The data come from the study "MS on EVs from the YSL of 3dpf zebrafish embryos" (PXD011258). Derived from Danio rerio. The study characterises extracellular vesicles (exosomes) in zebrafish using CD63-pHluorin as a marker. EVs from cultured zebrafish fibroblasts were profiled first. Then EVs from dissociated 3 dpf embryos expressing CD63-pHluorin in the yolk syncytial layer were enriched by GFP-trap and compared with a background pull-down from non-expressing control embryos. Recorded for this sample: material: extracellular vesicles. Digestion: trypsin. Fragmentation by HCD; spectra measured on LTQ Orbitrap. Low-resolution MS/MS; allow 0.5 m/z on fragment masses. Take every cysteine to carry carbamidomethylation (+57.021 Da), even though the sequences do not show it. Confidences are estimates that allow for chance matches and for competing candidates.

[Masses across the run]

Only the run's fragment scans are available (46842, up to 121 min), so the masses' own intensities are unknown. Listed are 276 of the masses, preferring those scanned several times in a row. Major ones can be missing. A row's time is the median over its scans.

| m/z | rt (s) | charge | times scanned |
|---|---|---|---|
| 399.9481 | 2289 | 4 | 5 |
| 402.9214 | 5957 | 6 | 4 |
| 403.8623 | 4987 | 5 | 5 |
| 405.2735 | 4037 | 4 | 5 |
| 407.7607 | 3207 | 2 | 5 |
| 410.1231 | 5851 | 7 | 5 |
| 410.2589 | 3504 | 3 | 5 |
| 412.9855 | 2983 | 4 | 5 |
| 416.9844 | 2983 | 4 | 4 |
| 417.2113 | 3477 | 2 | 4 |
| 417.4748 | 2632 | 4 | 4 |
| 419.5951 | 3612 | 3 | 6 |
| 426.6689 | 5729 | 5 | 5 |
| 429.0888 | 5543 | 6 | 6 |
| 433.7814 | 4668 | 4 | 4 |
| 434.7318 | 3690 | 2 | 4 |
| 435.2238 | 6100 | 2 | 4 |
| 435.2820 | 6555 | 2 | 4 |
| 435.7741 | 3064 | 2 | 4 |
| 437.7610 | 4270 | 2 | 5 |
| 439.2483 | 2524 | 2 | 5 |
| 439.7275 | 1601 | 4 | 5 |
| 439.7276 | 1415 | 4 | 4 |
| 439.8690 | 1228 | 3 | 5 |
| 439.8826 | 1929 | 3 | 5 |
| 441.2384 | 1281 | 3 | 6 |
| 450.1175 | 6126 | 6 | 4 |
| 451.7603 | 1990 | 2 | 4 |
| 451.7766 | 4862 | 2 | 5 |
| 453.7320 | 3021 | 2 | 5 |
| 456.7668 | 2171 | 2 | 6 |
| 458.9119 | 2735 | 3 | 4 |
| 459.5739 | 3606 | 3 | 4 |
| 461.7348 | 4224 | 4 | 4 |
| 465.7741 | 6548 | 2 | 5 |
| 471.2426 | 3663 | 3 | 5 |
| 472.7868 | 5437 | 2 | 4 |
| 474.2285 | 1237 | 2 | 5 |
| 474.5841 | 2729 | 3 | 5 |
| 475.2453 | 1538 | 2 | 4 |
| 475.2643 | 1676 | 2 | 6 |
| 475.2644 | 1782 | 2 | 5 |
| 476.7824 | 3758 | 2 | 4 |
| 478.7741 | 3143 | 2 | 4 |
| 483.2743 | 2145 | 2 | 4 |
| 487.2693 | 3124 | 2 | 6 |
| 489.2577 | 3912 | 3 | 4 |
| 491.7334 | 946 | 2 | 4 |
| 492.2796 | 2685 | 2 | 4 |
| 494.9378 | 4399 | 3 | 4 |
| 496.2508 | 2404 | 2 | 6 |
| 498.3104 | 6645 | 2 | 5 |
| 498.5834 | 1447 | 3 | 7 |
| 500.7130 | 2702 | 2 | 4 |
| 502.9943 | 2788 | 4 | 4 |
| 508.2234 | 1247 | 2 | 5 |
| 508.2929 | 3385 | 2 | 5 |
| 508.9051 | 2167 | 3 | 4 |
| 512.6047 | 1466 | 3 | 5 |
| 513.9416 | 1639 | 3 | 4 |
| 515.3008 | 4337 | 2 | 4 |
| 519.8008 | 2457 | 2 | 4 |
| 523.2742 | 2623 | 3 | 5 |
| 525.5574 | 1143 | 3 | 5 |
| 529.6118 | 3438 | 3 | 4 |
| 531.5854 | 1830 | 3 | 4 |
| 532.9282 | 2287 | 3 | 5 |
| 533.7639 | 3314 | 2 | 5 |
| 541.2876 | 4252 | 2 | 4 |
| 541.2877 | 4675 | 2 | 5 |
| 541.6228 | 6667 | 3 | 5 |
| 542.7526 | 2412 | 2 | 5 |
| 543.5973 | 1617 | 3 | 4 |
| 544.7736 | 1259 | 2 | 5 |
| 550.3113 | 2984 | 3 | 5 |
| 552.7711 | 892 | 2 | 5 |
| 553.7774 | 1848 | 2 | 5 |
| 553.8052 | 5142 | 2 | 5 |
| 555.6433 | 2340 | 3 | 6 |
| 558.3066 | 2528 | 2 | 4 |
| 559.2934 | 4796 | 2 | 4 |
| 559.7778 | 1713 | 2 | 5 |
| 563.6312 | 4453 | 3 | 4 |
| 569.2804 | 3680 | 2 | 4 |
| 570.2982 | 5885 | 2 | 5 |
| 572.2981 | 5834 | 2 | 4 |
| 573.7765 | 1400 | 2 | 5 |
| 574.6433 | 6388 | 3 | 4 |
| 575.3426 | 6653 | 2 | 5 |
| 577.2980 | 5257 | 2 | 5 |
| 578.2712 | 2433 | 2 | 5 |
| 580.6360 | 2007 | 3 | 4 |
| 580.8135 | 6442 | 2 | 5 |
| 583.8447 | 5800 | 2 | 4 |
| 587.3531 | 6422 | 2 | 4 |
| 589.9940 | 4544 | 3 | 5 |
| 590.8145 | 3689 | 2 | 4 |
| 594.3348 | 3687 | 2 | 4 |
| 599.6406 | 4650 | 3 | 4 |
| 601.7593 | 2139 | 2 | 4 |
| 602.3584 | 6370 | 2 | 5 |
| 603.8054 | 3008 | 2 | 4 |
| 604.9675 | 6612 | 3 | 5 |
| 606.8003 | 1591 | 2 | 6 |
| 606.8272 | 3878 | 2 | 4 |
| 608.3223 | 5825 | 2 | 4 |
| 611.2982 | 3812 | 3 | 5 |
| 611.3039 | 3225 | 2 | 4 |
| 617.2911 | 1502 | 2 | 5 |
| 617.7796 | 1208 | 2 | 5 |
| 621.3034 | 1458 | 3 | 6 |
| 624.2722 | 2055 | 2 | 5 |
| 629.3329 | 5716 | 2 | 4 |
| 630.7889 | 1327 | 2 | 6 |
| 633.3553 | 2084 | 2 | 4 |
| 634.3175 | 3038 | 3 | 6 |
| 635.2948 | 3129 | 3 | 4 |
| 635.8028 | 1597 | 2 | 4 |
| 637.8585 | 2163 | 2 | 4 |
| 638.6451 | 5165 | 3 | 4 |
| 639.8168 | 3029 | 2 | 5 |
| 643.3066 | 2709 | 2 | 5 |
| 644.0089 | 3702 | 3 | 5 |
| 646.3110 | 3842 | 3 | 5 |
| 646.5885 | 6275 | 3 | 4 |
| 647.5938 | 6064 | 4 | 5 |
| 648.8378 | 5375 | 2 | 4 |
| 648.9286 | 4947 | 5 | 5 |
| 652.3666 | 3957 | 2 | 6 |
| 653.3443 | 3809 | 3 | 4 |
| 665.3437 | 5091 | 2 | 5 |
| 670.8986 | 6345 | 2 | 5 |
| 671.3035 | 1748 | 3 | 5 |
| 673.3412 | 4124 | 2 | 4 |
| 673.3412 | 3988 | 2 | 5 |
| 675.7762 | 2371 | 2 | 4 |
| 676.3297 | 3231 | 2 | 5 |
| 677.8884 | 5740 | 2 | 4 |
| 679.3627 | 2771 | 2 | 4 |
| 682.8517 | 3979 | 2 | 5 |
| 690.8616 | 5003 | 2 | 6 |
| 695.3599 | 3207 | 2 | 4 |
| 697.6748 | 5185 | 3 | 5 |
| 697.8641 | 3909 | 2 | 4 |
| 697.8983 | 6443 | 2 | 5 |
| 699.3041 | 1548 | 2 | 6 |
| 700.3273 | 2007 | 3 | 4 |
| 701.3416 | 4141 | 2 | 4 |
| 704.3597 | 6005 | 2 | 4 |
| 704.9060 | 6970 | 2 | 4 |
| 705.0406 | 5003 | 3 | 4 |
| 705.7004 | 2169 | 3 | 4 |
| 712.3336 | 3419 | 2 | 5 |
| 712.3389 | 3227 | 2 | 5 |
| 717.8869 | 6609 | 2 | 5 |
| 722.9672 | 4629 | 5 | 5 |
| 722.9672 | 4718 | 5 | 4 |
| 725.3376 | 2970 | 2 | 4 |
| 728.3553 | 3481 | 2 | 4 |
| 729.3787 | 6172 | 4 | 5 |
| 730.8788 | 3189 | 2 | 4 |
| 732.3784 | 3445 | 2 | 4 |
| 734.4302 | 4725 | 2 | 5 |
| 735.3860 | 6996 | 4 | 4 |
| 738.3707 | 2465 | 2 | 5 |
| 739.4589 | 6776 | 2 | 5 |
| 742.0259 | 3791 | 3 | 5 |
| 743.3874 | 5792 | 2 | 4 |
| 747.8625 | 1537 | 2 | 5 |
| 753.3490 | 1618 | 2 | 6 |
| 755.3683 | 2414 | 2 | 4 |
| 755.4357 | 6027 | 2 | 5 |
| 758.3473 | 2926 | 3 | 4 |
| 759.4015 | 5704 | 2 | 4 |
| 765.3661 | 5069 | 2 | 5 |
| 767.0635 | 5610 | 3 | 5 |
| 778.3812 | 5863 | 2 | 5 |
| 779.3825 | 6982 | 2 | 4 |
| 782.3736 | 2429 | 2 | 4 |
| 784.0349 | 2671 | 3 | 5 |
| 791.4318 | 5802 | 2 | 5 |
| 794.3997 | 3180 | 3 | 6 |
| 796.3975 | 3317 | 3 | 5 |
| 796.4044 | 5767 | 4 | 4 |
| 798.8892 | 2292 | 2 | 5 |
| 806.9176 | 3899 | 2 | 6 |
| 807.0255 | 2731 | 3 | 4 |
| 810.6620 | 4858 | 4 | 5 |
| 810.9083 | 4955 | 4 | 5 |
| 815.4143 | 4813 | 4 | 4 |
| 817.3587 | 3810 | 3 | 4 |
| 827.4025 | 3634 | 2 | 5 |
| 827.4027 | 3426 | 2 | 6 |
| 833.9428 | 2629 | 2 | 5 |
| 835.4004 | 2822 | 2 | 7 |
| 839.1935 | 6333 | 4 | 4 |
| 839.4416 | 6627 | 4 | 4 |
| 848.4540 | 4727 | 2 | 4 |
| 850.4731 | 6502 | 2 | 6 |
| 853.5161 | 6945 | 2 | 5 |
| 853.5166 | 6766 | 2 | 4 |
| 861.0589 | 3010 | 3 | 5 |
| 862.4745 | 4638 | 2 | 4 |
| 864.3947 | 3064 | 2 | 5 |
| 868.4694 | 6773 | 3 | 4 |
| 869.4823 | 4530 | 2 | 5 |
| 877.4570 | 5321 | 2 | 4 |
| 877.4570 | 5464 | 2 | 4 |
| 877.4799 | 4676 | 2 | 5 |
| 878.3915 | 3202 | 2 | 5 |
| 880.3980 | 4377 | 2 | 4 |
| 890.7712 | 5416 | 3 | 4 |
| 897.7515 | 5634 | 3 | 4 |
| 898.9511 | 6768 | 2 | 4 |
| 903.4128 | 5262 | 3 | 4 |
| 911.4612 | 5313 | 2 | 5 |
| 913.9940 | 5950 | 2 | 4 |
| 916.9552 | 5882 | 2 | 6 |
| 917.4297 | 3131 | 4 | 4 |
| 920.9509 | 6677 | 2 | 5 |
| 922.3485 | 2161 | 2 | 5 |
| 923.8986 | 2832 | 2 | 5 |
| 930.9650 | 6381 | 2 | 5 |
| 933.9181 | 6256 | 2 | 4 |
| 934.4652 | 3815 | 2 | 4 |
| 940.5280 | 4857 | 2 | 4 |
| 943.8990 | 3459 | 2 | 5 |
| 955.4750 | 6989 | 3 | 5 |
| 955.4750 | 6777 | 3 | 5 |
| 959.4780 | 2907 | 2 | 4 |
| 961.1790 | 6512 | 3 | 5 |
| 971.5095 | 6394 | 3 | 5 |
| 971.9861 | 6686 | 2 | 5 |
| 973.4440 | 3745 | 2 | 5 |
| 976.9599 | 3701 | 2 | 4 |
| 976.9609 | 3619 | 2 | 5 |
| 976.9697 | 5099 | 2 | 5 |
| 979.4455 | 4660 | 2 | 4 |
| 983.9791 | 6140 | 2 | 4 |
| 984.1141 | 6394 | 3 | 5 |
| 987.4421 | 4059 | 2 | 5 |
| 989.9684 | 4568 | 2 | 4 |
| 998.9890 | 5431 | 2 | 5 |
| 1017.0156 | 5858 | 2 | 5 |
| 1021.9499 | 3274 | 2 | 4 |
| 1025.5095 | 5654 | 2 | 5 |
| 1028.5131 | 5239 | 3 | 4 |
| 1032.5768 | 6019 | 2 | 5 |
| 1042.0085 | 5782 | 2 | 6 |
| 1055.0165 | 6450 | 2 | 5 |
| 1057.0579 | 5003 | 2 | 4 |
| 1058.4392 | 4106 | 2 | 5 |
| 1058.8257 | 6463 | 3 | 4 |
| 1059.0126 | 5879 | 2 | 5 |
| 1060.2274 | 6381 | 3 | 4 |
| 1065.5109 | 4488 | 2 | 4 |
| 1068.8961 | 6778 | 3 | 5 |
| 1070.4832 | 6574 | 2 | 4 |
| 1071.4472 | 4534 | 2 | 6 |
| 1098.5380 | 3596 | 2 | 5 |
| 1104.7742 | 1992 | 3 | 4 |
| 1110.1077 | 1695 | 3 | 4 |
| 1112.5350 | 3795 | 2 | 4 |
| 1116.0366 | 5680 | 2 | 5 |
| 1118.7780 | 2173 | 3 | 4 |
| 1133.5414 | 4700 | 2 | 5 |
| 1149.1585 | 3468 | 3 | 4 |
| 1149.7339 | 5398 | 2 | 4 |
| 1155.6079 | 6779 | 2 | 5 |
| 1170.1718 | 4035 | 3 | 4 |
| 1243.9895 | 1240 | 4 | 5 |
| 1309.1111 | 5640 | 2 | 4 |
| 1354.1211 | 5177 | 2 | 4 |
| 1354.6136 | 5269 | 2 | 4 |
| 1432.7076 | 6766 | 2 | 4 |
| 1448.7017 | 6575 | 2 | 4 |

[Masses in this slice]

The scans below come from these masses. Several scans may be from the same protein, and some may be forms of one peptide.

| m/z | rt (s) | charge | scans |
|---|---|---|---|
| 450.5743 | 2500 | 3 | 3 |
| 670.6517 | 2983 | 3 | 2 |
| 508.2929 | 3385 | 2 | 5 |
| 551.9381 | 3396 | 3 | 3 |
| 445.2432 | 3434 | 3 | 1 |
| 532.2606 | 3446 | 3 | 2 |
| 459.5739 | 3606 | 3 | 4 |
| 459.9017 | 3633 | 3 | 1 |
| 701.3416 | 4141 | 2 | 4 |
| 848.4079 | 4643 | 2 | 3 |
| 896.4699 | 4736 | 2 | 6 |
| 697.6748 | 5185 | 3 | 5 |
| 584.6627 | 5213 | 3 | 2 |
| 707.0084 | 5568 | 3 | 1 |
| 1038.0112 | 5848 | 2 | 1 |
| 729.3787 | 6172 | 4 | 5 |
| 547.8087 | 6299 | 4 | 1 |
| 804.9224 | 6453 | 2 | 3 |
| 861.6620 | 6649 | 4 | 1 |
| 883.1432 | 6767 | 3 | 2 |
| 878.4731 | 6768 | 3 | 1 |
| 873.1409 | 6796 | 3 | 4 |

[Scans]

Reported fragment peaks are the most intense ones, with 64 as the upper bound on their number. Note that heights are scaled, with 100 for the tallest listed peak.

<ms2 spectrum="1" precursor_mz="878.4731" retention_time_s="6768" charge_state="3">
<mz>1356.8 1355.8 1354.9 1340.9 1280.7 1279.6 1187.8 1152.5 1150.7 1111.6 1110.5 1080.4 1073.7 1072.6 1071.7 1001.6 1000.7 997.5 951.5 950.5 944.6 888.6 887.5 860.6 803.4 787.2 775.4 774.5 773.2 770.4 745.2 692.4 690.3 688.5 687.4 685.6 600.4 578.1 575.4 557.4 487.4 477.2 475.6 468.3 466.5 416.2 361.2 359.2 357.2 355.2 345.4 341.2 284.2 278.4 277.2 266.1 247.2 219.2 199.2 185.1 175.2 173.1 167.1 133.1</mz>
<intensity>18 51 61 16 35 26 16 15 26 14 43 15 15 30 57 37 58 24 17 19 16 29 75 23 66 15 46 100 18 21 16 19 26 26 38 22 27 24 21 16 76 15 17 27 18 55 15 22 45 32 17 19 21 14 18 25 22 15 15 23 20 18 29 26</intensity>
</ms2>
Call: M[+15.9949]VACIVLFEAEPSVALISSLAGALR
Estimated confidence: 99%
Source protein: a variant or close relative of Vitellogenin 1 (vtg1, Q1LWN2)
Assignments: y1 (175.2), a2 (219.2), b2 (247.2), y3-H2O (341.2), y3 (359.2), y4 (416.2), y5 (487.4), y6 (600.4), y7 (687.4), b6 (690.3), y8 (774.5), y8 13C (775.4), b7 (803.4), y9 (887.5), y9 13C (888.6), b8 (950.5), y10 (1000.7), y10 13C (1001.6), y11 (1071.7), y11 13C (1072.6), b10 (1150.7), b11 (1279.6), y14 (1354.9), y14 13C (1355.8)

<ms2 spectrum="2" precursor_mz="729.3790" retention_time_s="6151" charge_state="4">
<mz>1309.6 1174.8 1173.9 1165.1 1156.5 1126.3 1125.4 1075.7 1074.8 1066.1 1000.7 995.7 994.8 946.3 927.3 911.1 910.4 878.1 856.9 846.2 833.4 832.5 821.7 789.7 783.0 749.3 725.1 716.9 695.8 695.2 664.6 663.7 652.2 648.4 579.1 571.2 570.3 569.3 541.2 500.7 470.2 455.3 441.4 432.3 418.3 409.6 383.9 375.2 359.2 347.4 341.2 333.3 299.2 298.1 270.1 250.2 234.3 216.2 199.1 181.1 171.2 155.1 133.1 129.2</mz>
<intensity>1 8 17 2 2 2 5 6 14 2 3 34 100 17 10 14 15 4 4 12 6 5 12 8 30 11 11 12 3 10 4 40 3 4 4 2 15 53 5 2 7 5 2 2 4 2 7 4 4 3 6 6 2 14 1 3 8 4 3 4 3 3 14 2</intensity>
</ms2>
Call: HCTAVPTCPAELLRPIHEIATEAISK
Estimated confidence: 99%
Source protein: a variant or close relative of Vitellogenin 1 (vtg1, Q1LWN2)
Assignments: y1-H2O (129.2), y2-H2O (216.2), y2 (234.3), a2 (270.1), b2 (298.1), y3 (347.4), y4 (418.3), b4 (470.2), a5 (541.2), b5 (569.3), b5 13C (570.3), y18³⁺ (663.7), b18³⁺ (695.2), b13-H2O²⁺ or y19³⁺ (716.9), p-H2O⁴⁺ (725.1), b7-H2O (749.3), y21³⁺ (783.0), y14²⁺ (789.7), y8 (832.5), y15²⁺ (846.2), y16²⁺ or b8-NH3 (910.4), b8 (927.3), y17²⁺ (946.3), y18²⁺ (994.8), y19²⁺ (1074.8), y21²⁺ (1173.9)

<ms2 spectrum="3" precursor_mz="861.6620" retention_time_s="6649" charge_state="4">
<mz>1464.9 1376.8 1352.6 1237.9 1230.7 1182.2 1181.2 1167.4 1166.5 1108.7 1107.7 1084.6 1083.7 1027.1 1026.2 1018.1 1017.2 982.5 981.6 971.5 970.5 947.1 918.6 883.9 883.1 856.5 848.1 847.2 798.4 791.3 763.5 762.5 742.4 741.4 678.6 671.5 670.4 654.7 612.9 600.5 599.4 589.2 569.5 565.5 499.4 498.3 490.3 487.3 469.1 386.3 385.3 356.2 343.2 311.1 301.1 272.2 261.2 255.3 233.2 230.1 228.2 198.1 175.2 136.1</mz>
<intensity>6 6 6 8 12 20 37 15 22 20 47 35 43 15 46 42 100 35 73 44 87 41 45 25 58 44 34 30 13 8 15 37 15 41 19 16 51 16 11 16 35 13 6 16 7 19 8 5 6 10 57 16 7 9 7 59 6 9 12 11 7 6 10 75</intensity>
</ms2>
Call: AFHMDYYHTPLM[+15.9949]IGAAGSAYM[+15.9949]INDAATILPR
Estimated confidence: 85%
Other contenders: AFHM[+15.9949]DYYHTPLMIGAAGSAYM[+15.9949]INDAATILPR - 15%
Source protein: a variant or close relative of Vitellogenin 1 (vtg1, Q1LWN2)
Assignments, assuming the first: imm Y (136.1), y1 (175.2), y2 (272.2), b3 (356.2), y3 (385.3), y3 13C (386.3), b4-H2O (469.1), b4 (487.3), y4 (498.3), y4 13C (499.4), b15³⁺ (589.2), y5 (599.4), y5 13C (600.5), b16³⁺ (612.9), y6 (670.4), y6 13C (671.5), y7 (741.4), y7 13C (742.4), b12²⁺ (762.5), b14²⁺ (847.2), y8 (856.5), b15²⁺ (883.1), b16²⁺ (918.6), b17²⁺ (947.1), y9 (970.5), y9 13C (971.5), b18-H2O²⁺ (981.6), b19-H2O²⁺ (1017.2), b19²⁺ (1026.2), y10 (1083.7), y10 13C (1084.6), b20²⁺ (1107.7), b9 (1166.5), b9 13C (1167.4), b21²⁺ (1181.2), y11 (1230.7), b22²⁺ (1237.9), b24²⁺ (1352.6)

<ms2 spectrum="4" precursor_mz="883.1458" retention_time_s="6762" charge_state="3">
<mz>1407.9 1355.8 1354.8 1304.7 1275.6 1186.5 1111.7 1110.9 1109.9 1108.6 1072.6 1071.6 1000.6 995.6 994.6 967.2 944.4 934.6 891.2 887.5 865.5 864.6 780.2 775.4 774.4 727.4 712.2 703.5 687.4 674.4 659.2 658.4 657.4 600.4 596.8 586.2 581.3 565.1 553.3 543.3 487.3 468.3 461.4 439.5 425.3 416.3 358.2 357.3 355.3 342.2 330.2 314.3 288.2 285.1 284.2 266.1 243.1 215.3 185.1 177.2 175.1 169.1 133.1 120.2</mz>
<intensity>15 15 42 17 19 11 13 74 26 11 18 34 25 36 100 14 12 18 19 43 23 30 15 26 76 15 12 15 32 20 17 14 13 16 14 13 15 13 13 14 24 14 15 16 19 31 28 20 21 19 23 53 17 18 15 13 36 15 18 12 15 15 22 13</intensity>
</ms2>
Call: MVACIVLFETEPSVALISSLAGALR
Estimated confidence: 99%
Source protein: a variant or close relative of Vitellogenin 1 (vtg1, Q1LWN2)
Assignments: imm F (120.2), y1 (175.1), b3-H2O (284.2), y2 (288.2), y3-NH3 (342.2), y4 (416.3), y5 (487.3), y12²⁺ (586.2), y6 (600.4), b6 (674.4), y7 (687.4), y8 (774.4), y8 13C (775.4), y9 (887.5), b8 (934.6), y10 (1000.6), y11 (1071.6), y11 13C (1072.6), b11-H2O (1275.6), y14 (1354.8), y14 13C (1355.8)

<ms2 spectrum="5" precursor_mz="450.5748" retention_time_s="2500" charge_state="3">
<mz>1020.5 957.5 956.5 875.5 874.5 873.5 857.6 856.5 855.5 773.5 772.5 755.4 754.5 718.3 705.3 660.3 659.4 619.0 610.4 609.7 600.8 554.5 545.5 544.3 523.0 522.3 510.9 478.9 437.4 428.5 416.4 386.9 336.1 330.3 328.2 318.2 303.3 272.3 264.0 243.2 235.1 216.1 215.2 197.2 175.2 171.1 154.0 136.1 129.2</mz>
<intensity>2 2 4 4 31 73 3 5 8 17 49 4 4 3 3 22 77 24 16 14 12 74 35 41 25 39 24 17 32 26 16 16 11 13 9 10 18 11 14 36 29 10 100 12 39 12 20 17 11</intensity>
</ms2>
Call: LESM[+15.9949]TLDQLKR
Estimated confidence: 99%
Source protein: a variant or close relative of Vitellogenin 1 (vtg1, Q1LWN2)
Assignments: y1 (175.2), a2 (215.2), b2 (243.2), y2 (303.3), y5²⁺ or b3 (330.3), y6²⁺ (386.9), y3 (416.4), y7-H2O²⁺ (428.5), y7²⁺ (437.4), y8²⁺ (510.9), y4 (544.3), y9²⁺ (554.5), y10²⁺ (619.0), y5 (659.4), y5 13C (660.3), y6-H2O (754.5), y6-NH3 (755.4), y6 (772.5), y6 13C (773.5), y7-H2O (855.5), y7 (873.5), y7 13C (874.5), y8 (1020.5)

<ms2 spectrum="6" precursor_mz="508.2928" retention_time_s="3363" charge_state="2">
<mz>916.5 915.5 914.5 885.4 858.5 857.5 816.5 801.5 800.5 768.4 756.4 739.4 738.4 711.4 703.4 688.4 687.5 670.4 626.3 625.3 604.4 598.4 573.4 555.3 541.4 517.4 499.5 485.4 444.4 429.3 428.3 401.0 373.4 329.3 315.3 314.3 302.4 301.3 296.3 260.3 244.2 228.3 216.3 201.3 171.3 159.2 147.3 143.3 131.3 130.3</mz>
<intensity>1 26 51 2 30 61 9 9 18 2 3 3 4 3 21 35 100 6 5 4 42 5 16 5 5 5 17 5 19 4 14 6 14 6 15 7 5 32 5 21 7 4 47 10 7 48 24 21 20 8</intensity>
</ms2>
Call: TGGINEALLK
Estimated confidence: 99%
Source protein: a variant or close relative of Vitellogenin 1 (vtg1, Q1LWN2)
Assignments: y1-NH3 (130.3), a2 (131.3), y1 (147.3), b2 (159.2), b3 (216.3), y2 (260.3), a4 (301.3), b4 (329.3), y3 (373.4), y7²⁺ (401.0), y4 (444.4), p-H2O²⁺ (499.5), y5 (573.4), b7-H2O (625.3), b7-NH3 (626.3), y6-NH3 (670.4), y6 (687.5), y6 13C (688.4), b8-H2O (738.4), b8 (756.4), y7 (800.5), y7 13C (801.5), y8 (857.5), y8 13C (858.5), y9 (914.5), y9 13C (915.5)

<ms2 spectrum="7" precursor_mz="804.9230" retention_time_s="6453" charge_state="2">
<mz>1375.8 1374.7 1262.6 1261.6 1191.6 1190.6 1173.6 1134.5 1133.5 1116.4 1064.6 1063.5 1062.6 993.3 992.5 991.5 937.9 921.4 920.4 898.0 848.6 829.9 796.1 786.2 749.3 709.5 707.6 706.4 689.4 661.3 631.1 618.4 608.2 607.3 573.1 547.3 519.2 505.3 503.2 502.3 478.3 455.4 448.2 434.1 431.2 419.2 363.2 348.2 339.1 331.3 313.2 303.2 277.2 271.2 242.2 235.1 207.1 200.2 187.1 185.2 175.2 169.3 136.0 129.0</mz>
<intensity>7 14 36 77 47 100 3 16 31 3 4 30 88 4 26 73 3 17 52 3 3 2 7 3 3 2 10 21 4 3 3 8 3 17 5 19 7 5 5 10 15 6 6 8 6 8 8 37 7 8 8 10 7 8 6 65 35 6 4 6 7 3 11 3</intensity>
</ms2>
Call: AYLAGAAADVVEFGVR
Estimated confidence: 99%
Source protein: a variant or close relative of Vitellogenin 1 (vtg1, Q1LWN2)
Assignments: imm Y (136.0), y1 (175.2), a2 (207.1), b2 (235.1), y3-H2O (313.2), y3 (331.3), b3 (348.2), b4 (419.2), a5 (448.2), y4 (478.3), a6 (519.2), b6 (547.3), y5 (607.3), y5 13C (608.2), b7 (618.4), a8 (661.3), y6 (706.4), y6 13C (707.6), p-H2O²⁺ (796.1), y8 (920.4), y8 13C (921.4), y9 (991.5), y9 13C (992.5), y10 (1062.6), y10 13C (1063.5), y11 (1133.5), y11 13C (1134.5), y12-NH3 (1173.6), y12 (1190.6), y12 13C (1191.6), y13 (1261.6), y13 13C (1262.6), y14 (1374.7), y14 13C (1375.8)

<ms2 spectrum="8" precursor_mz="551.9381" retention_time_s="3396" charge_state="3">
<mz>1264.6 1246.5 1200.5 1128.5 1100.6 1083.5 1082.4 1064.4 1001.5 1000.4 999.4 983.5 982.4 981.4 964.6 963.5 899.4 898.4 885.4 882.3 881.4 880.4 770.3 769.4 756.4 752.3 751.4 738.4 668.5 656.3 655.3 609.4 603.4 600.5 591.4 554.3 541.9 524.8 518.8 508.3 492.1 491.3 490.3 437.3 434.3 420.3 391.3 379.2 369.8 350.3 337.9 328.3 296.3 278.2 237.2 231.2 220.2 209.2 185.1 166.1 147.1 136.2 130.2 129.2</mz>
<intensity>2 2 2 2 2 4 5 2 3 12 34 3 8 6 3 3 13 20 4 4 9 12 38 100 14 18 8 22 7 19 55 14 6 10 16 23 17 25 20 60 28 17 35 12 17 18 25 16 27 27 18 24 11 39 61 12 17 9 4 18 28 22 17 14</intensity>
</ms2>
Call: VHLSAM[+15.9949]TENTYLMK
Estimated confidence: 99%
Source protein: a variant or close relative of Vitellogenin 1 (vtg1, Q1LWN2)
Assignments: y1-H2O (129.2), y1-NH3 (130.2), imm Y (136.2), y1 (147.1), a2 (209.2), b2 (237.2), y2 (278.2), b6²⁺ or y5²⁺ (328.3), b3 (350.3), b7-H2O²⁺ (369.8), b7²⁺ (379.2), y3 (391.3), b8-H2O²⁺ (434.3), b4 (437.3), b5-H2O (490.3), b5 (508.3), b10-H2O²⁺ (541.9), y4 (554.3), y10²⁺ (609.4), y5 or b6 (655.3), b7-H2O (738.4), y6-H2O (751.4), y6-NH3 (752.3), b7 (756.4), y6 (769.4), y6 13C (770.3), b8 (885.4), y7 (898.4), y7 13C (899.4), y8-NH3 or b9-NH3 (982.4), y8 or b9 (999.4), b10-H2O (1082.4), b10 (1100.6), y9-H2O (1128.5)

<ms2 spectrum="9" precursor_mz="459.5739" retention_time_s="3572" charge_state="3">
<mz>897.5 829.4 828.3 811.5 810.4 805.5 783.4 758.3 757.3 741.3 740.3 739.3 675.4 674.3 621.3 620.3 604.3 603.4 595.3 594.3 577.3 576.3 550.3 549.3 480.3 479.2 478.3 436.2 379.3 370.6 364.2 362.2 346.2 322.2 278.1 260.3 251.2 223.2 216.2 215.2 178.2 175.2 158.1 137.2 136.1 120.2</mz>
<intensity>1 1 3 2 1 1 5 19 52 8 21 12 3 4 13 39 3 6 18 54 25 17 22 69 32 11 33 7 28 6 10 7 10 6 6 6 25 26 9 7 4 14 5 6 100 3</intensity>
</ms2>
Call: HILNAAYNTGFR
Estimated confidence: 99%
Source protein: a variant or close relative of Vitellogenin 1 (vtg1, Q1LWN2)
Assignments: imm F (120.2), imm Y (136.1), y1-NH3 (158.1), y1 (175.2), a2 (223.2), b2 (251.2), y2 (322.2), b3-H2O (346.2), y3-NH3 (362.2), b3 (364.2), y3 or y6²⁺ (379.3), b4 (478.3), b4 13C (479.2), y4 (480.3), b5 (549.3), b5 13C (550.3), y5-H2O (576.3), y5-NH3 (577.3), y5 (594.3), y5 13C (595.3), b6-NH3 (603.4), b6-NH3 13C (604.3), y11²⁺ or b6 (620.3), y6-H2O (739.3), y6-NH3 (740.3), y6-NH3 13C (741.3), y6 (757.3), y6 13C (758.3), b7 (783.4), y7-NH3 (811.5), y7 (828.3), y7 13C (829.4), b8 (897.5)

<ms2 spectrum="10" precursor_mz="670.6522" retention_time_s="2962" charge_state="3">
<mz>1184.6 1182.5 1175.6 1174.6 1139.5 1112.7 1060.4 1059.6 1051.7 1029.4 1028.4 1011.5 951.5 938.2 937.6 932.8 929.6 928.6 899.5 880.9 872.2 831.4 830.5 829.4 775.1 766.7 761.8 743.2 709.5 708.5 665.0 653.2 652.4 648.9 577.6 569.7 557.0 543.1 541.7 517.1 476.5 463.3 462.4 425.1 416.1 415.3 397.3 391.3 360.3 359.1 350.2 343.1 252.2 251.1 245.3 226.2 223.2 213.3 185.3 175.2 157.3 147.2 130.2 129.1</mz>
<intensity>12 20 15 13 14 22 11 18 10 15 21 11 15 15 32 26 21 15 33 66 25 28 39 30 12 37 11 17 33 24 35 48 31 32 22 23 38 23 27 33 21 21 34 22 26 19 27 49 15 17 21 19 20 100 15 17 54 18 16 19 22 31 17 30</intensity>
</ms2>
Call: HLVENN[+0.9840]KDMVHDDAPFK
Estimated confidence: 70%
Other contenders: HLVEN[+0.9840]NKDMVHDDAPFK - 25%
Source protein: a variant or close relative of Vitellogenin 1 (vtg1, Q1LWN2)
Assignments, assuming the first: y1-H2O (129.1), y1 (147.2), a2 (223.2), b2 (251.1), b3 (350.2), y3 (391.3), y7²⁺ (415.3), y4 (462.4), b8²⁺ (476.5), b13³⁺ (517.1), b9²⁺ (541.7), p-H2O³⁺ (665.0), b12-H2O²⁺ or b6 (708.5), y12²⁺ (709.5), y13²⁺ (766.7), b13²⁺ (775.1), y7 (829.4), b16²⁺ (932.8), b8 (951.5), y9 (1059.6), y10 (1174.6)

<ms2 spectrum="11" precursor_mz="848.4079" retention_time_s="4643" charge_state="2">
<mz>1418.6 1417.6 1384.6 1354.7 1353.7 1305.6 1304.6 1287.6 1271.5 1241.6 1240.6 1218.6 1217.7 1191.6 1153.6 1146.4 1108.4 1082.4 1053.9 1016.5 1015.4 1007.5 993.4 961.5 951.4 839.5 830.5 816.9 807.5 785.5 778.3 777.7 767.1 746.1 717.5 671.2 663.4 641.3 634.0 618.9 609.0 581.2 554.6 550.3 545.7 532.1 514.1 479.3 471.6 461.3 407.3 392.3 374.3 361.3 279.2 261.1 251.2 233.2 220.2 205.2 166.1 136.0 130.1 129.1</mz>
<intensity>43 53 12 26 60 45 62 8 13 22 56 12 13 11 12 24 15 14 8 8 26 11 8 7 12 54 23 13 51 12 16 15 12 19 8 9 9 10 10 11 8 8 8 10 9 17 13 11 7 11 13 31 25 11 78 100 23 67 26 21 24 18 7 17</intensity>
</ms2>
Compared with scan 8, the neutral mass is about 42.01 Da heavier. Shifted by that mass: scan 8's b2 to 279.2, b3 to 392.3, b4 to 479.3, b5 to 550.3.
Call: [+42.0106]-VHLSAMTENTYLM[+15.9949]K
Estimated confidence: 75%
Source protein: a variant or close relative of Vitellogenin 1 (vtg1, Q1LWN2), if the peptide is right
Assignments: y1-H2O (129.1), imm Y (136.0), a2 (251.2), b2-H2O (261.1), b2 (279.2), b3-H2O (374.3), b3 (392.3), y3 (407.3), b4-H2O (461.3), b4 (479.3), b5-H2O (532.1), b5 (550.3), b6-H2O (663.4), y5 (671.2), y6 (785.5), p-H2O²⁺ (839.5), b9-H2O (1007.5), y8 (1015.4), y8 13C (1016.5), b10-H2O (1108.4), y9 (1146.4), y10 (1217.7), y10 13C (1218.6), b11-H2O (1271.5), y11-NH3 (1287.6), y11 (1304.6), y11 13C (1305.6), b12-H2O (1384.6), y12 (1417.6), y12 13C (1418.6)

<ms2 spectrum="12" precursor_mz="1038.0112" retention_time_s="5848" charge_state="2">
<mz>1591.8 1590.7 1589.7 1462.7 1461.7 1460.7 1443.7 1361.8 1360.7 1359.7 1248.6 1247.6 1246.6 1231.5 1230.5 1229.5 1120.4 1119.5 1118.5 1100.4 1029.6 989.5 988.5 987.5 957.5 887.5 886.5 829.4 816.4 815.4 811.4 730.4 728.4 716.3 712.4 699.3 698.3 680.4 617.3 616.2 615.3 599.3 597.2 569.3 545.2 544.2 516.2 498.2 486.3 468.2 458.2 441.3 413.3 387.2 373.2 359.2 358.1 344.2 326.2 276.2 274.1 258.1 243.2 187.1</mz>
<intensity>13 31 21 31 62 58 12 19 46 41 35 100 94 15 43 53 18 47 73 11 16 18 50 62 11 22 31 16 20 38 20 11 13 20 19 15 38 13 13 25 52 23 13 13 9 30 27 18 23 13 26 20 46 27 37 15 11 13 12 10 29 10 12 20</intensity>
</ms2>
Call: VSADLETIQMTASLAMHEK
Estimated confidence: 99%
Source protein: a variant or close relative of Vitellogenin 1 (vtg1, Q1LWN2)
Assignments: b2 (187.1), b3 (258.1), y2 (276.2), b4 (373.2), y3 (413.3), a5 (458.2), b5-H2O (468.2), b5 (486.3), y4 (544.2), y4 13C (545.2), b6-H2O or y5-H2O (597.2), y5 or b6 (615.3), y12²⁺ (680.4), b7-H2O (698.3), b7-H2O 13C (699.3), b7 (716.3), y6 (728.4), b8-H2O (811.4), y7 (815.4), y7 13C (816.4), b8 (829.4), y8 (886.5), y8 13C (887.5), b9 (957.5), y9 (987.5), y10 (1118.5), y10 13C (1119.5), y11 (1246.6), y12 (1359.7), b14-NH3 or y13-NH3 (1443.7), y13 (1460.7), y13 13C (1461.7), y14 (1589.7)

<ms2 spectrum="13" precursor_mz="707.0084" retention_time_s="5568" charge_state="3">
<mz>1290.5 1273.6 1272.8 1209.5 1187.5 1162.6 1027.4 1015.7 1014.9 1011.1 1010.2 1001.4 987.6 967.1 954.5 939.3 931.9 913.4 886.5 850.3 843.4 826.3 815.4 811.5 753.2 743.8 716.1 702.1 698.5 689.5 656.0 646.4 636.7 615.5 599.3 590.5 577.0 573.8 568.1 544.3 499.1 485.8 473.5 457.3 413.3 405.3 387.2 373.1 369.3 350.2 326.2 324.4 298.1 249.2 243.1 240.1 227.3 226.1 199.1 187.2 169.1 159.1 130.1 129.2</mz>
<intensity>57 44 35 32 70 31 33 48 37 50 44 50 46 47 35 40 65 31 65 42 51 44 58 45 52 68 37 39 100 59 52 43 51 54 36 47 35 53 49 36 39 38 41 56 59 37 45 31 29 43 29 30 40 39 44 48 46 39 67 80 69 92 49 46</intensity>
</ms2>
Against scan 12, the neutral mass is about 44.00 Da heavier. Recurring here: scan 12's b2, b4, y3, y4, y7 and y8. Shifted by that mass: that scan's y10 to 1162.6, y11 to 1290.5.
Call: VSADLETIQM[+15.9949]T[+27.9949]ASLAMHEK
Estimated confidence: 75%
Other contenders: VSADLETIQM[+15.9949]TAS[+27.9949]LAMHEK - 15%
Source protein: a variant or close relative of Vitellogenin 1 (vtg1, Q1LWN2)
Assignments, assuming the first: y1-H2O (129.2), a2 (159.1), b2 (187.2), b4 (373.1), y3 (413.3), y4 (544.3), y5 or b6 (615.5), y13²⁺ or b14²⁺ (753.2), y7 (815.4), y8 (886.5), y16²⁺ (931.9), y17²⁺ (967.1), y9 (1015.7), y10 (1162.6), y11 (1290.5)

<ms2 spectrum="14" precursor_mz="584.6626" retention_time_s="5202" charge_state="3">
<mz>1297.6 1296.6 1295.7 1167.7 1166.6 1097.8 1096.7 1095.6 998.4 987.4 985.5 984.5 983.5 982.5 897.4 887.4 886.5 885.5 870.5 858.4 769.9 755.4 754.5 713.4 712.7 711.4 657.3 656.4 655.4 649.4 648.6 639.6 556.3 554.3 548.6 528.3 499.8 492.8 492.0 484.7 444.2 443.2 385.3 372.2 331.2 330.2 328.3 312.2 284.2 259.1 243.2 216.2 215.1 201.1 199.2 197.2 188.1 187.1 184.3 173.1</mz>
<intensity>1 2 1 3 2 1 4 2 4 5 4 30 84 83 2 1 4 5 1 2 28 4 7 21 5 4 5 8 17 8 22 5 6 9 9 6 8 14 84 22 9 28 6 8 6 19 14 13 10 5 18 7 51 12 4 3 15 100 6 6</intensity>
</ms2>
Call: TIIEEAIPMVTGPKPR
Estimated confidence: 99%
Source protein: a variant or close relative of Vitellogenin 1 (vtg1, Q1LWN2)
Assignments: a2 (187.1), y3²⁺ (201.1), b2 (215.1), b3 or y6²⁺ (328.3), y8²⁺ (443.2), y9²⁺ (492.0), b9²⁺ (499.8), y10²⁺ (548.6), y5 (554.3), y12²⁺ (648.6), y6 (655.4), y6 13C (656.4), y7 (754.5), y7 13C (755.4), y14²⁺ (769.9), y8 (885.5), y8 13C (886.5), y9 (982.5), b9 (998.4), y10 (1095.6), y11 (1166.6), y12 (1295.7)

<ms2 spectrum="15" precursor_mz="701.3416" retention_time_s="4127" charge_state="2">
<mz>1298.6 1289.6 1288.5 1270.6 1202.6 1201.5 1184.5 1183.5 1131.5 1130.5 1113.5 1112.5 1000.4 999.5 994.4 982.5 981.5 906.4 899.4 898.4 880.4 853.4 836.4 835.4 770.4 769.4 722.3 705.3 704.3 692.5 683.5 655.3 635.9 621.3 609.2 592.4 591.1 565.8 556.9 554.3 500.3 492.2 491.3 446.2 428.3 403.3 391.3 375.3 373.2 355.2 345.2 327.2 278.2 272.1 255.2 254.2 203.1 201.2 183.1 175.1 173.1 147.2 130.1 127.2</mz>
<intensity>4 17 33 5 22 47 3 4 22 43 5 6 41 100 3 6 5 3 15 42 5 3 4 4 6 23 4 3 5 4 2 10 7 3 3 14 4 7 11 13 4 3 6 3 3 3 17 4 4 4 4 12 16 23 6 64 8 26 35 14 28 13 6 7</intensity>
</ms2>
Against scan 8, the neutral mass is about 252.12 Da lighter. Recurring here: that scan's y1, y2, y3, y4, y6 and y7.
Call: LSAMTENTYLMK
Estimated confidence: 99%
Source protein: a variant or close relative of Vitellogenin 1 (vtg1, Q1LWN2)
Assignments: y1-NH3 (130.1), y1 (147.2), a2 (173.1), b2-H2O (183.1), b2 (201.2), b3-H2O (254.2), b3 (272.1), y2 (278.2), y3-H2O (373.2), a4 (375.3), y3 (391.3), b4 (403.3), y8²⁺ (500.3), y4 (554.3), y9-H2O²⁺ (556.9), y9²⁺ (565.8), y10-H2O²⁺ (592.4), y5 (655.3), p-H2O²⁺ (692.5), y6 (769.4), y6 13C (770.4), y7-H2O (880.4), y7 (898.4), y7 13C (899.4), y8-H2O (981.5), y8-NH3 (982.5), b9-NH3 (994.4), y8 (999.5), y8 13C (1000.4), y9-H2O (1112.5), y9 (1130.5), y9 13C (1131.5), y10-H2O (1183.5), y10 (1201.5), y10 13C (1202.6), y11-H2O (1270.6), y11 (1288.5), y11 13C (1289.6)

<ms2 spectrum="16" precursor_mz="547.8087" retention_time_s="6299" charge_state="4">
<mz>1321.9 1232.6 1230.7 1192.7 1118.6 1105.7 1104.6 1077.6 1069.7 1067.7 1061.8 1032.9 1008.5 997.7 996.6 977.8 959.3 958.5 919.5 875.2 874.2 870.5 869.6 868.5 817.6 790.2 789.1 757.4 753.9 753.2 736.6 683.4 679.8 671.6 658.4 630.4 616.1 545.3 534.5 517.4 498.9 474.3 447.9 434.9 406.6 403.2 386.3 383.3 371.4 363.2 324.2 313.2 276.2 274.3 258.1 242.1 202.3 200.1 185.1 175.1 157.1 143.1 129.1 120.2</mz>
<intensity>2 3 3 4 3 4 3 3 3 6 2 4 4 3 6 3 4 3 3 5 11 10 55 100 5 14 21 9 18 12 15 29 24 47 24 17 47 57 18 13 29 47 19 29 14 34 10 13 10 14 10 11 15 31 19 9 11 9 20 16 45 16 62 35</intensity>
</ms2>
Call: ALQEGIAFQYAKPLLAAEVR
Estimated confidence: 99%
Source protein: a variant or close relative of Vitellogenin 1 (vtg1, Q1LWN2)
Assignments: imm F (120.2), a2 or y1-H2O (157.1), y1 (175.1), b2 (185.1), y3²⁺ (202.3), y2 (274.3), b3 (313.2), y3 (403.2), y8²⁺ (434.9), y4 (474.3), y9²⁺ (498.9), y10²⁺ (534.5), y5 (545.3), y11²⁺ (616.1), y6 (658.4), y12²⁺ (679.8), b7 (683.4), y13²⁺ (753.9), y14²⁺ (789.1), y8 (868.5), y8 13C (869.6), y16²⁺ (874.2), b9 (958.5), y9 (996.6), y9 13C (997.7), y10 (1067.7), b10-NH3 (1104.6), b11 (1192.7), y11 (1230.7)

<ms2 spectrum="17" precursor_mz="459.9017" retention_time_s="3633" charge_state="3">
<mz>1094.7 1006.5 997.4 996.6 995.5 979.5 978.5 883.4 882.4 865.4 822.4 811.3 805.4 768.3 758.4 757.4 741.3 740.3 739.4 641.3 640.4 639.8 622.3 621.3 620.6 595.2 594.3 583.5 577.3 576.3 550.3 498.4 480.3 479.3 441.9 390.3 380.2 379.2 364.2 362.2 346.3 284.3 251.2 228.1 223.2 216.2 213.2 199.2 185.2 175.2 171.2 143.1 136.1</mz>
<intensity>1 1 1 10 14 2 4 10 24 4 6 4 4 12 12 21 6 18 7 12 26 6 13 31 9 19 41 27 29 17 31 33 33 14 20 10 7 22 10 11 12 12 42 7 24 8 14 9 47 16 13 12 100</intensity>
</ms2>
Relative to scan 9, the neutral mass is about 0.98 Da heavier. The peaks in common include scan 9's b2, b3, y1, y4, y5 and y6.
Call: HILN[+0.9840]AAYNTGFR
Estimated confidence: 99%
Source protein: a variant or close relative of Vitellogenin 1 (vtg1, Q1LWN2)
Assignments: imm Y (136.1), y1 (175.2), a2 (223.2), b2 (251.2), b3-H2O (346.3), y3-NH3 (362.2), b3 (364.2), y3 (379.2), y3 13C (380.2), b4 (479.3), y4 (480.3), b5 (550.3), y5-H2O (576.3), y5-NH3 (577.3), y5 (594.3), y5 13C (595.2), b6 or y11²⁺ (621.3), y6-H2O (739.4), y6-NH3 (740.3), y6-NH3 13C (741.3), y6 (757.4), y6 13C (758.4), y7-NH3 (811.3), y8-NH3 (882.4), y8-NH3 13C (883.4)

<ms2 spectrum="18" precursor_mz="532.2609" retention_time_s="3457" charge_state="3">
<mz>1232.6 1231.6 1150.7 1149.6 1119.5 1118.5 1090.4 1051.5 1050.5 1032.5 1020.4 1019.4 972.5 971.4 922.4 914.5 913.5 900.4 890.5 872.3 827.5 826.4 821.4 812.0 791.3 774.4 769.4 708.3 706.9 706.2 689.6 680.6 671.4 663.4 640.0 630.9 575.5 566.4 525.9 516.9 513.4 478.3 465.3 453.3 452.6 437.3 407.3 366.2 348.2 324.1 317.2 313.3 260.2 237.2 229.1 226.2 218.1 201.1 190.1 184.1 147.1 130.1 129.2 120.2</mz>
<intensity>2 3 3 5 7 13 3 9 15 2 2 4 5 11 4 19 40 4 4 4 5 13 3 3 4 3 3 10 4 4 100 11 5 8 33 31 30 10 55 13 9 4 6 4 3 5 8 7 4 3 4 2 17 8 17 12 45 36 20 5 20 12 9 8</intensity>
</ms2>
Call: GCVEVHSYNAAFIK
Estimated confidence: 99%
Source protein: a variant or close relative of Vitellogenin 1 (vtg1, Q1LWN2)
Assignments: imm F (120.2), y1-H2O (129.2), y1-NH3 (130.1), y1 (147.1), a2 (190.1), b2 (218.1), y2 (260.2), b3 (317.2), y3 (407.3), y4 (478.3), y13³⁺ (513.4), y9-H2O²⁺ (516.9), y9²⁺ (525.9), y10-H2O²⁺ (566.4), y10²⁺ (575.5), y11-H2O²⁺ (630.9), y11²⁺ (640.0), y6 (663.4), y12-H2O²⁺ (680.6), y12²⁺ (689.6), y7 (826.4), y7 13C (827.5), y8 (913.5), y8 13C (914.5), y9 (1050.5), y9 13C (1051.5), y10 (1149.6), y10 13C (1150.7)

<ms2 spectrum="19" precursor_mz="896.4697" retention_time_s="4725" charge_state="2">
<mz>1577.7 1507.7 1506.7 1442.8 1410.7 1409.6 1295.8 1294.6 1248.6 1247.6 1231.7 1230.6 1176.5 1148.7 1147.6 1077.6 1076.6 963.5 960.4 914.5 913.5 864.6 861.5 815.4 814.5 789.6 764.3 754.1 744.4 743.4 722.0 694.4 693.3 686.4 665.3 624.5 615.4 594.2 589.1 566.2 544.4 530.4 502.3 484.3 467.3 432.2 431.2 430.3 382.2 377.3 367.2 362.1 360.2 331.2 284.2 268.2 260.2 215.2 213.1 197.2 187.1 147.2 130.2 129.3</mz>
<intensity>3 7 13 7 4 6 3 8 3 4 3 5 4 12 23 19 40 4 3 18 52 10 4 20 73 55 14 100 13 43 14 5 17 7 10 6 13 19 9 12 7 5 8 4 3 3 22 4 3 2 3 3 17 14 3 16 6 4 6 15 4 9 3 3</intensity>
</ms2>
Call: ITAPDM[+15.9949]AYVAGAANVAIK
Estimated confidence: 99%
Source protein: a variant or close relative of Vitellogenin 1 (vtg1, Q1LWN2)
Assignments: y1 (147.2), a2 (187.1), b2-H2O (197.2), b2 (215.2), y2 (260.2), b3-H2O (268.2), y3 (331.2), y4 (430.3), y5 (544.4), y6 (615.4), y7 (686.4), y8 (743.4), y8 13C (744.4), y15²⁺ (754.1), y16²⁺ (789.6), y9 (814.5), y9 13C (815.4), b8-H2O (861.5), y10 (913.5), y10 13C (914.5), b9-H2O (960.4), y11 (1076.6), y11 13C (1077.6), y12 (1147.6), y12 13C (1148.7), b13-H2O (1230.6), b13-H2O 13C (1231.7), b13 (1248.6), y13 (1294.6), y13 13C (1295.8), y14 (1409.6), y14 13C (1410.7), y15 (1506.7), y15 13C (1507.7), y16 (1577.7)

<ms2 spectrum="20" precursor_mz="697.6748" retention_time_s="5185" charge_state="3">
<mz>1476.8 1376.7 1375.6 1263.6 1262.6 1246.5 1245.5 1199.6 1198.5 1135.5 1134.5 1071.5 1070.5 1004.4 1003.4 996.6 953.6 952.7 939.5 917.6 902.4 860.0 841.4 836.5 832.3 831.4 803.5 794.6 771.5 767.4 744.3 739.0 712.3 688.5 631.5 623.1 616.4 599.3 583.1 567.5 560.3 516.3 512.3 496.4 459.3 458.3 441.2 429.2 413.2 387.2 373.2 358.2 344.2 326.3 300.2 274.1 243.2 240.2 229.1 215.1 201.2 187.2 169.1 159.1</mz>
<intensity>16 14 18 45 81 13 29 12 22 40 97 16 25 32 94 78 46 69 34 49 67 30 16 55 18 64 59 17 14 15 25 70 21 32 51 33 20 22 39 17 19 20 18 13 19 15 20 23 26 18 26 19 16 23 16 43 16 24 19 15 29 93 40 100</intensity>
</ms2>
Compared with scan 12, this peptide measures about 15.99 Da heavier. Recurring here: scan 12's b2, b4 and y3. Shifted by that mass: scan 12's y4 to 560.3, y6 to 744.3, y7 to 831.4, y8 to 902.4, y9 to 1003.4.
Call: VSADLETIQMTASLAM[+15.9949]HEK
Estimated confidence: 98%
Source protein: a variant or close relative of Vitellogenin 1 (vtg1, Q1LWN2)
Assignments: a2 (159.1), b2 (187.2), b4 (373.2), y3 (413.2), a5 (458.3), y12³⁺ (459.3), y4 (560.3), y12²⁺ (688.5), y13²⁺ (739.0), y6 (744.3), y14²⁺ (803.5), y7 (831.4), y7 13C (832.3), y15²⁺ (860.0), y8 (902.4), y16²⁺ (917.6), b9-H2O (939.5), y17²⁺ (952.7), y18²⁺ (996.6), y9 (1003.4), y9 13C (1004.4), b10-H2O (1070.5), b10-H2O 13C (1071.5), y10 (1134.5), y10 13C (1135.5), y11 (1262.6), y11 13C (1263.6), y12 (1375.6), y12 13C (1376.7), y13 (1476.8)

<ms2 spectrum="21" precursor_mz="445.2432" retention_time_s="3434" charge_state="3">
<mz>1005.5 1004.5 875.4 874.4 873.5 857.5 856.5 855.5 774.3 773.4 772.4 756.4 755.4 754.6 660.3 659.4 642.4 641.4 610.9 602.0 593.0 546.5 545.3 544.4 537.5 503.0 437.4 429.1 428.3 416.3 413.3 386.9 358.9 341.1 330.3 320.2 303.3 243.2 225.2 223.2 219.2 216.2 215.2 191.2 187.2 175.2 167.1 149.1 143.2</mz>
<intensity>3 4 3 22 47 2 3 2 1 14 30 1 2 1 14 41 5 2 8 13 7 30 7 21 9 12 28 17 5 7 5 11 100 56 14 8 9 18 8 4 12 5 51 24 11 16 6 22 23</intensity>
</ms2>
Against scan 5, the neutral mass is about 15.99 Da lighter. The peaks in common include that scan's y1, y2, y3, y4, y5, y6, y7 and y7²⁺. Moved by the same mass, divided by the ion's charge: scan 5's y8 to 1004.5, y8²⁺ to 503.0, y9²⁺ to 546.5, y10²⁺ to 610.9.
Call: LESMTLDQLKR
Estimated confidence: 99%
Source protein: a variant or close relative of Vitellogenin 1 (vtg1, Q1LWN2)
Assignments: y1 (175.2), a2 (215.2), b2-H2O (225.2), b2 (243.2), y2 (303.3), y5²⁺ or b3 (330.3), y6²⁺ or b7-H2O²⁺ (386.9), y3 (416.3), y7-H2O²⁺ (428.3), y7²⁺ (437.4), y8²⁺ (503.0), y9-H2O²⁺ (537.5), y4 (544.4), y4 13C (545.3), y9²⁺ (546.5), y10-H2O²⁺ (602.0), y10²⁺ (610.9), y5-NH3 (642.4), y5 (659.4), y5 13C (660.3), y6 (772.4), y6 13C (773.4), y7-H2O (855.5), y7-NH3 (856.5), y7-NH3 13C (857.5), y7 (873.5), y7 13C (874.4), y8 (1004.5), y8 13C (1005.5)

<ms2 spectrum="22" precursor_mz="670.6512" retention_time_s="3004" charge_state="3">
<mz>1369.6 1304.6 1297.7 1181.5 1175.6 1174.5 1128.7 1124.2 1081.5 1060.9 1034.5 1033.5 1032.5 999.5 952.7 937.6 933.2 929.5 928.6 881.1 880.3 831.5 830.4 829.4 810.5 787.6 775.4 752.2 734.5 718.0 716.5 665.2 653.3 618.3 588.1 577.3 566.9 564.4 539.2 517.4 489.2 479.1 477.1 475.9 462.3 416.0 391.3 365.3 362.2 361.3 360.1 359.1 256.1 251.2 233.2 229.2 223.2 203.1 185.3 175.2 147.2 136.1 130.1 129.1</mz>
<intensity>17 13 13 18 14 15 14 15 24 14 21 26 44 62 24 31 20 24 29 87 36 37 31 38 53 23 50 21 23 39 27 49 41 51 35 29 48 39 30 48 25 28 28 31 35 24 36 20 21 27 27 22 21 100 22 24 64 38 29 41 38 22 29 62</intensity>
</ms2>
Call: HLVENN[+0.9840]KDMVHDDAPFK
Estimated confidence: 35%
Other contenders: HLVEN[+0.9840]NKDMVHDDAPFK - 35%
Source protein: a variant or close relative of Vitellogenin 1 (vtg1, Q1LWN2), if the peptide is right
Assignments, assuming the first: y1-H2O (129.1), y1 (147.2), a2 (223.2), b2-H2O (233.2), b2 (251.2), y3 (391.3), y4 (462.3), y5 (577.3), y10²⁺ (588.1), b14²⁺ (810.5), y7 (829.4), y15²⁺ (880.3), y8 or y16-NH3²⁺ (928.6), y10 (1174.5), y10 13C (1175.6), b10 (1181.5)

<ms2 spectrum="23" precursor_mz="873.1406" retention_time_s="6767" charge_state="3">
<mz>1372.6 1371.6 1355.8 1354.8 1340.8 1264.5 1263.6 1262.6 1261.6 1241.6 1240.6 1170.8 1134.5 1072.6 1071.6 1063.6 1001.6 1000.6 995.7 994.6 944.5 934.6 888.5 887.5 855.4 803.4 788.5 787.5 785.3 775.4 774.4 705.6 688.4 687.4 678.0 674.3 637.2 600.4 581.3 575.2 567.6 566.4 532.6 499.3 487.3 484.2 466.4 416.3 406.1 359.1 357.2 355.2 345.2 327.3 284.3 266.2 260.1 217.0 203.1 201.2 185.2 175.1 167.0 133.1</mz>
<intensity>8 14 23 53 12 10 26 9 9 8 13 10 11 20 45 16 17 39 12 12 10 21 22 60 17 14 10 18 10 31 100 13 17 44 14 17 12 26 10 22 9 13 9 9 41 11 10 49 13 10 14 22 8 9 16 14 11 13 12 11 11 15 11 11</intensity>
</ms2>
Compared with scan 1, the neutral mass is about 16.00 Da lighter. The peaks in common include scan 1's y5, y6, y7, y8, y9, y10, y11 and y14. Moved by the same mass: that scan's b6 to 674.3, b7 to 787.5, b8 to 934.6, b10 to 1134.5, b11 to 1263.6.
Call: MVACIVLFEAEPSVALISSLAGALR
Estimated confidence: 99%
Source protein: a variant or close relative of Vitellogenin 1 (vtg1, Q1LWN2)
Assignments: y1 (175.1), a2 (203.1), y3 (359.1), y4 (416.3), y5 (487.3), b5 (575.2), y6 (600.4), b6 (674.3), y14²⁺ (678.0), y7 (687.4), y7 13C (688.4), y8 (774.4), y8 13C (775.4), b7 (787.5), b7 13C (788.5), y9 (887.5), y9 13C (888.5), b8 (934.6), y10 (1000.6), y10 13C (1001.6), b9 (1063.6), y11 (1071.6), y11 13C (1072.6), b10 (1134.5), y12 (1170.8), b11 (1263.6), b11 13C (1264.5), y14 (1354.8), y14 13C (1355.8)

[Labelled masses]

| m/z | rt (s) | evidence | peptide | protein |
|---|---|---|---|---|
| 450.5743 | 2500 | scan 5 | LESM[+15.9949]TLDQLKR | a variant or close relative of vtg1 |
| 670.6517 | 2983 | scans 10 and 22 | HLVENN[+0.9840]KDMVHDDAPFK (site uncertain) | a variant or close relative of vtg1 |
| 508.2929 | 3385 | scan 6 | TGGINEALLK | a variant or close relative of vtg1 |
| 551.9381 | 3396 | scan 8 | VHLSAM[+15.9949]TENTYLMK | a variant or close relative of vtg1 |
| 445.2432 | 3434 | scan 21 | LESMTLDQLKR | a variant or close relative of vtg1 |
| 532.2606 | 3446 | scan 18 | GCVEVHSYNAAFIK | a variant or close relative of vtg1 |
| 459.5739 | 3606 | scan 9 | HILNAAYNTGFR | a variant or close relative of vtg1 |
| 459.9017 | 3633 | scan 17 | HILN[+0.9840]AAYNTGFR | a variant or close relative of vtg1 |
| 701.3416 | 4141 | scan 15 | LSAMTENTYLMK | a variant or close relative of vtg1 |
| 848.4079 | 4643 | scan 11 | [+42.0106]-VHLSAMTENTYLM[+15.9949]K (uncertain) | a variant or close relative of vtg1, if the peptide is right |
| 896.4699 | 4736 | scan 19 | ITAPDM[+15.9949]AYVAGAANVAIK | a variant or close relative of vtg1 |
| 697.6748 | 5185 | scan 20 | VSADLETIQMTASLAM[+15.9949]HEK | a variant or close relative of vtg1 |
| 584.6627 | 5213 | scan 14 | TIIEEAIPMVTGPKPR | a variant or close relative of vtg1 |
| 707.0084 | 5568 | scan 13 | VSADLETIQM[+15.9949]T[+27.9949]ASLAMHEK (site uncertain) | a variant or close relative of vtg1 |
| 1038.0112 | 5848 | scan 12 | VSADLETIQMTASLAMHEK | a variant or close relative of vtg1 |
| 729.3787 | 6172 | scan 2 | HCTAVPTCPAELLRPIHEIATEAISK | a variant or close relative of vtg1 |
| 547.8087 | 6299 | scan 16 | ALQEGIAFQYAKPLLAAEVR | a variant or close relative of vtg1 |
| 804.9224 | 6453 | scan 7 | AYLAGAAADVVEFGVR | a variant or close relative of vtg1 |
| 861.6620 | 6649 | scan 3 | AFHMDYYHTPLM[+15.9949]IGAAGSAYM[+15.9949]INDAATILPR (site uncertain) | a variant or close relative of vtg1 |
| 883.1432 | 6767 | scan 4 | MVACIVLFETEPSVALISSLAGALR | a variant or close relative of vtg1 |
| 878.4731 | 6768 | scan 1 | M[+15.9949]VACIVLFEAEPSVALISSLAGALR | a variant or close relative of vtg1 |
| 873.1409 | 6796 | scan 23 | MVACIVLFEAEPSVALISSLAGALR | a variant or close relative of vtg1 |

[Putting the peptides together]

- Scans 1, 2, 3, 4, 5, 6, 7, 8, 9, 10, 12, 13, 14, 15, 16, 17, 18, 19, 20, 21 and 23: 16 peptides of Vitellogenin 1 (vtg1, Q1LWN2) or of its close relatives. Scans 11 and 22 may belong here too.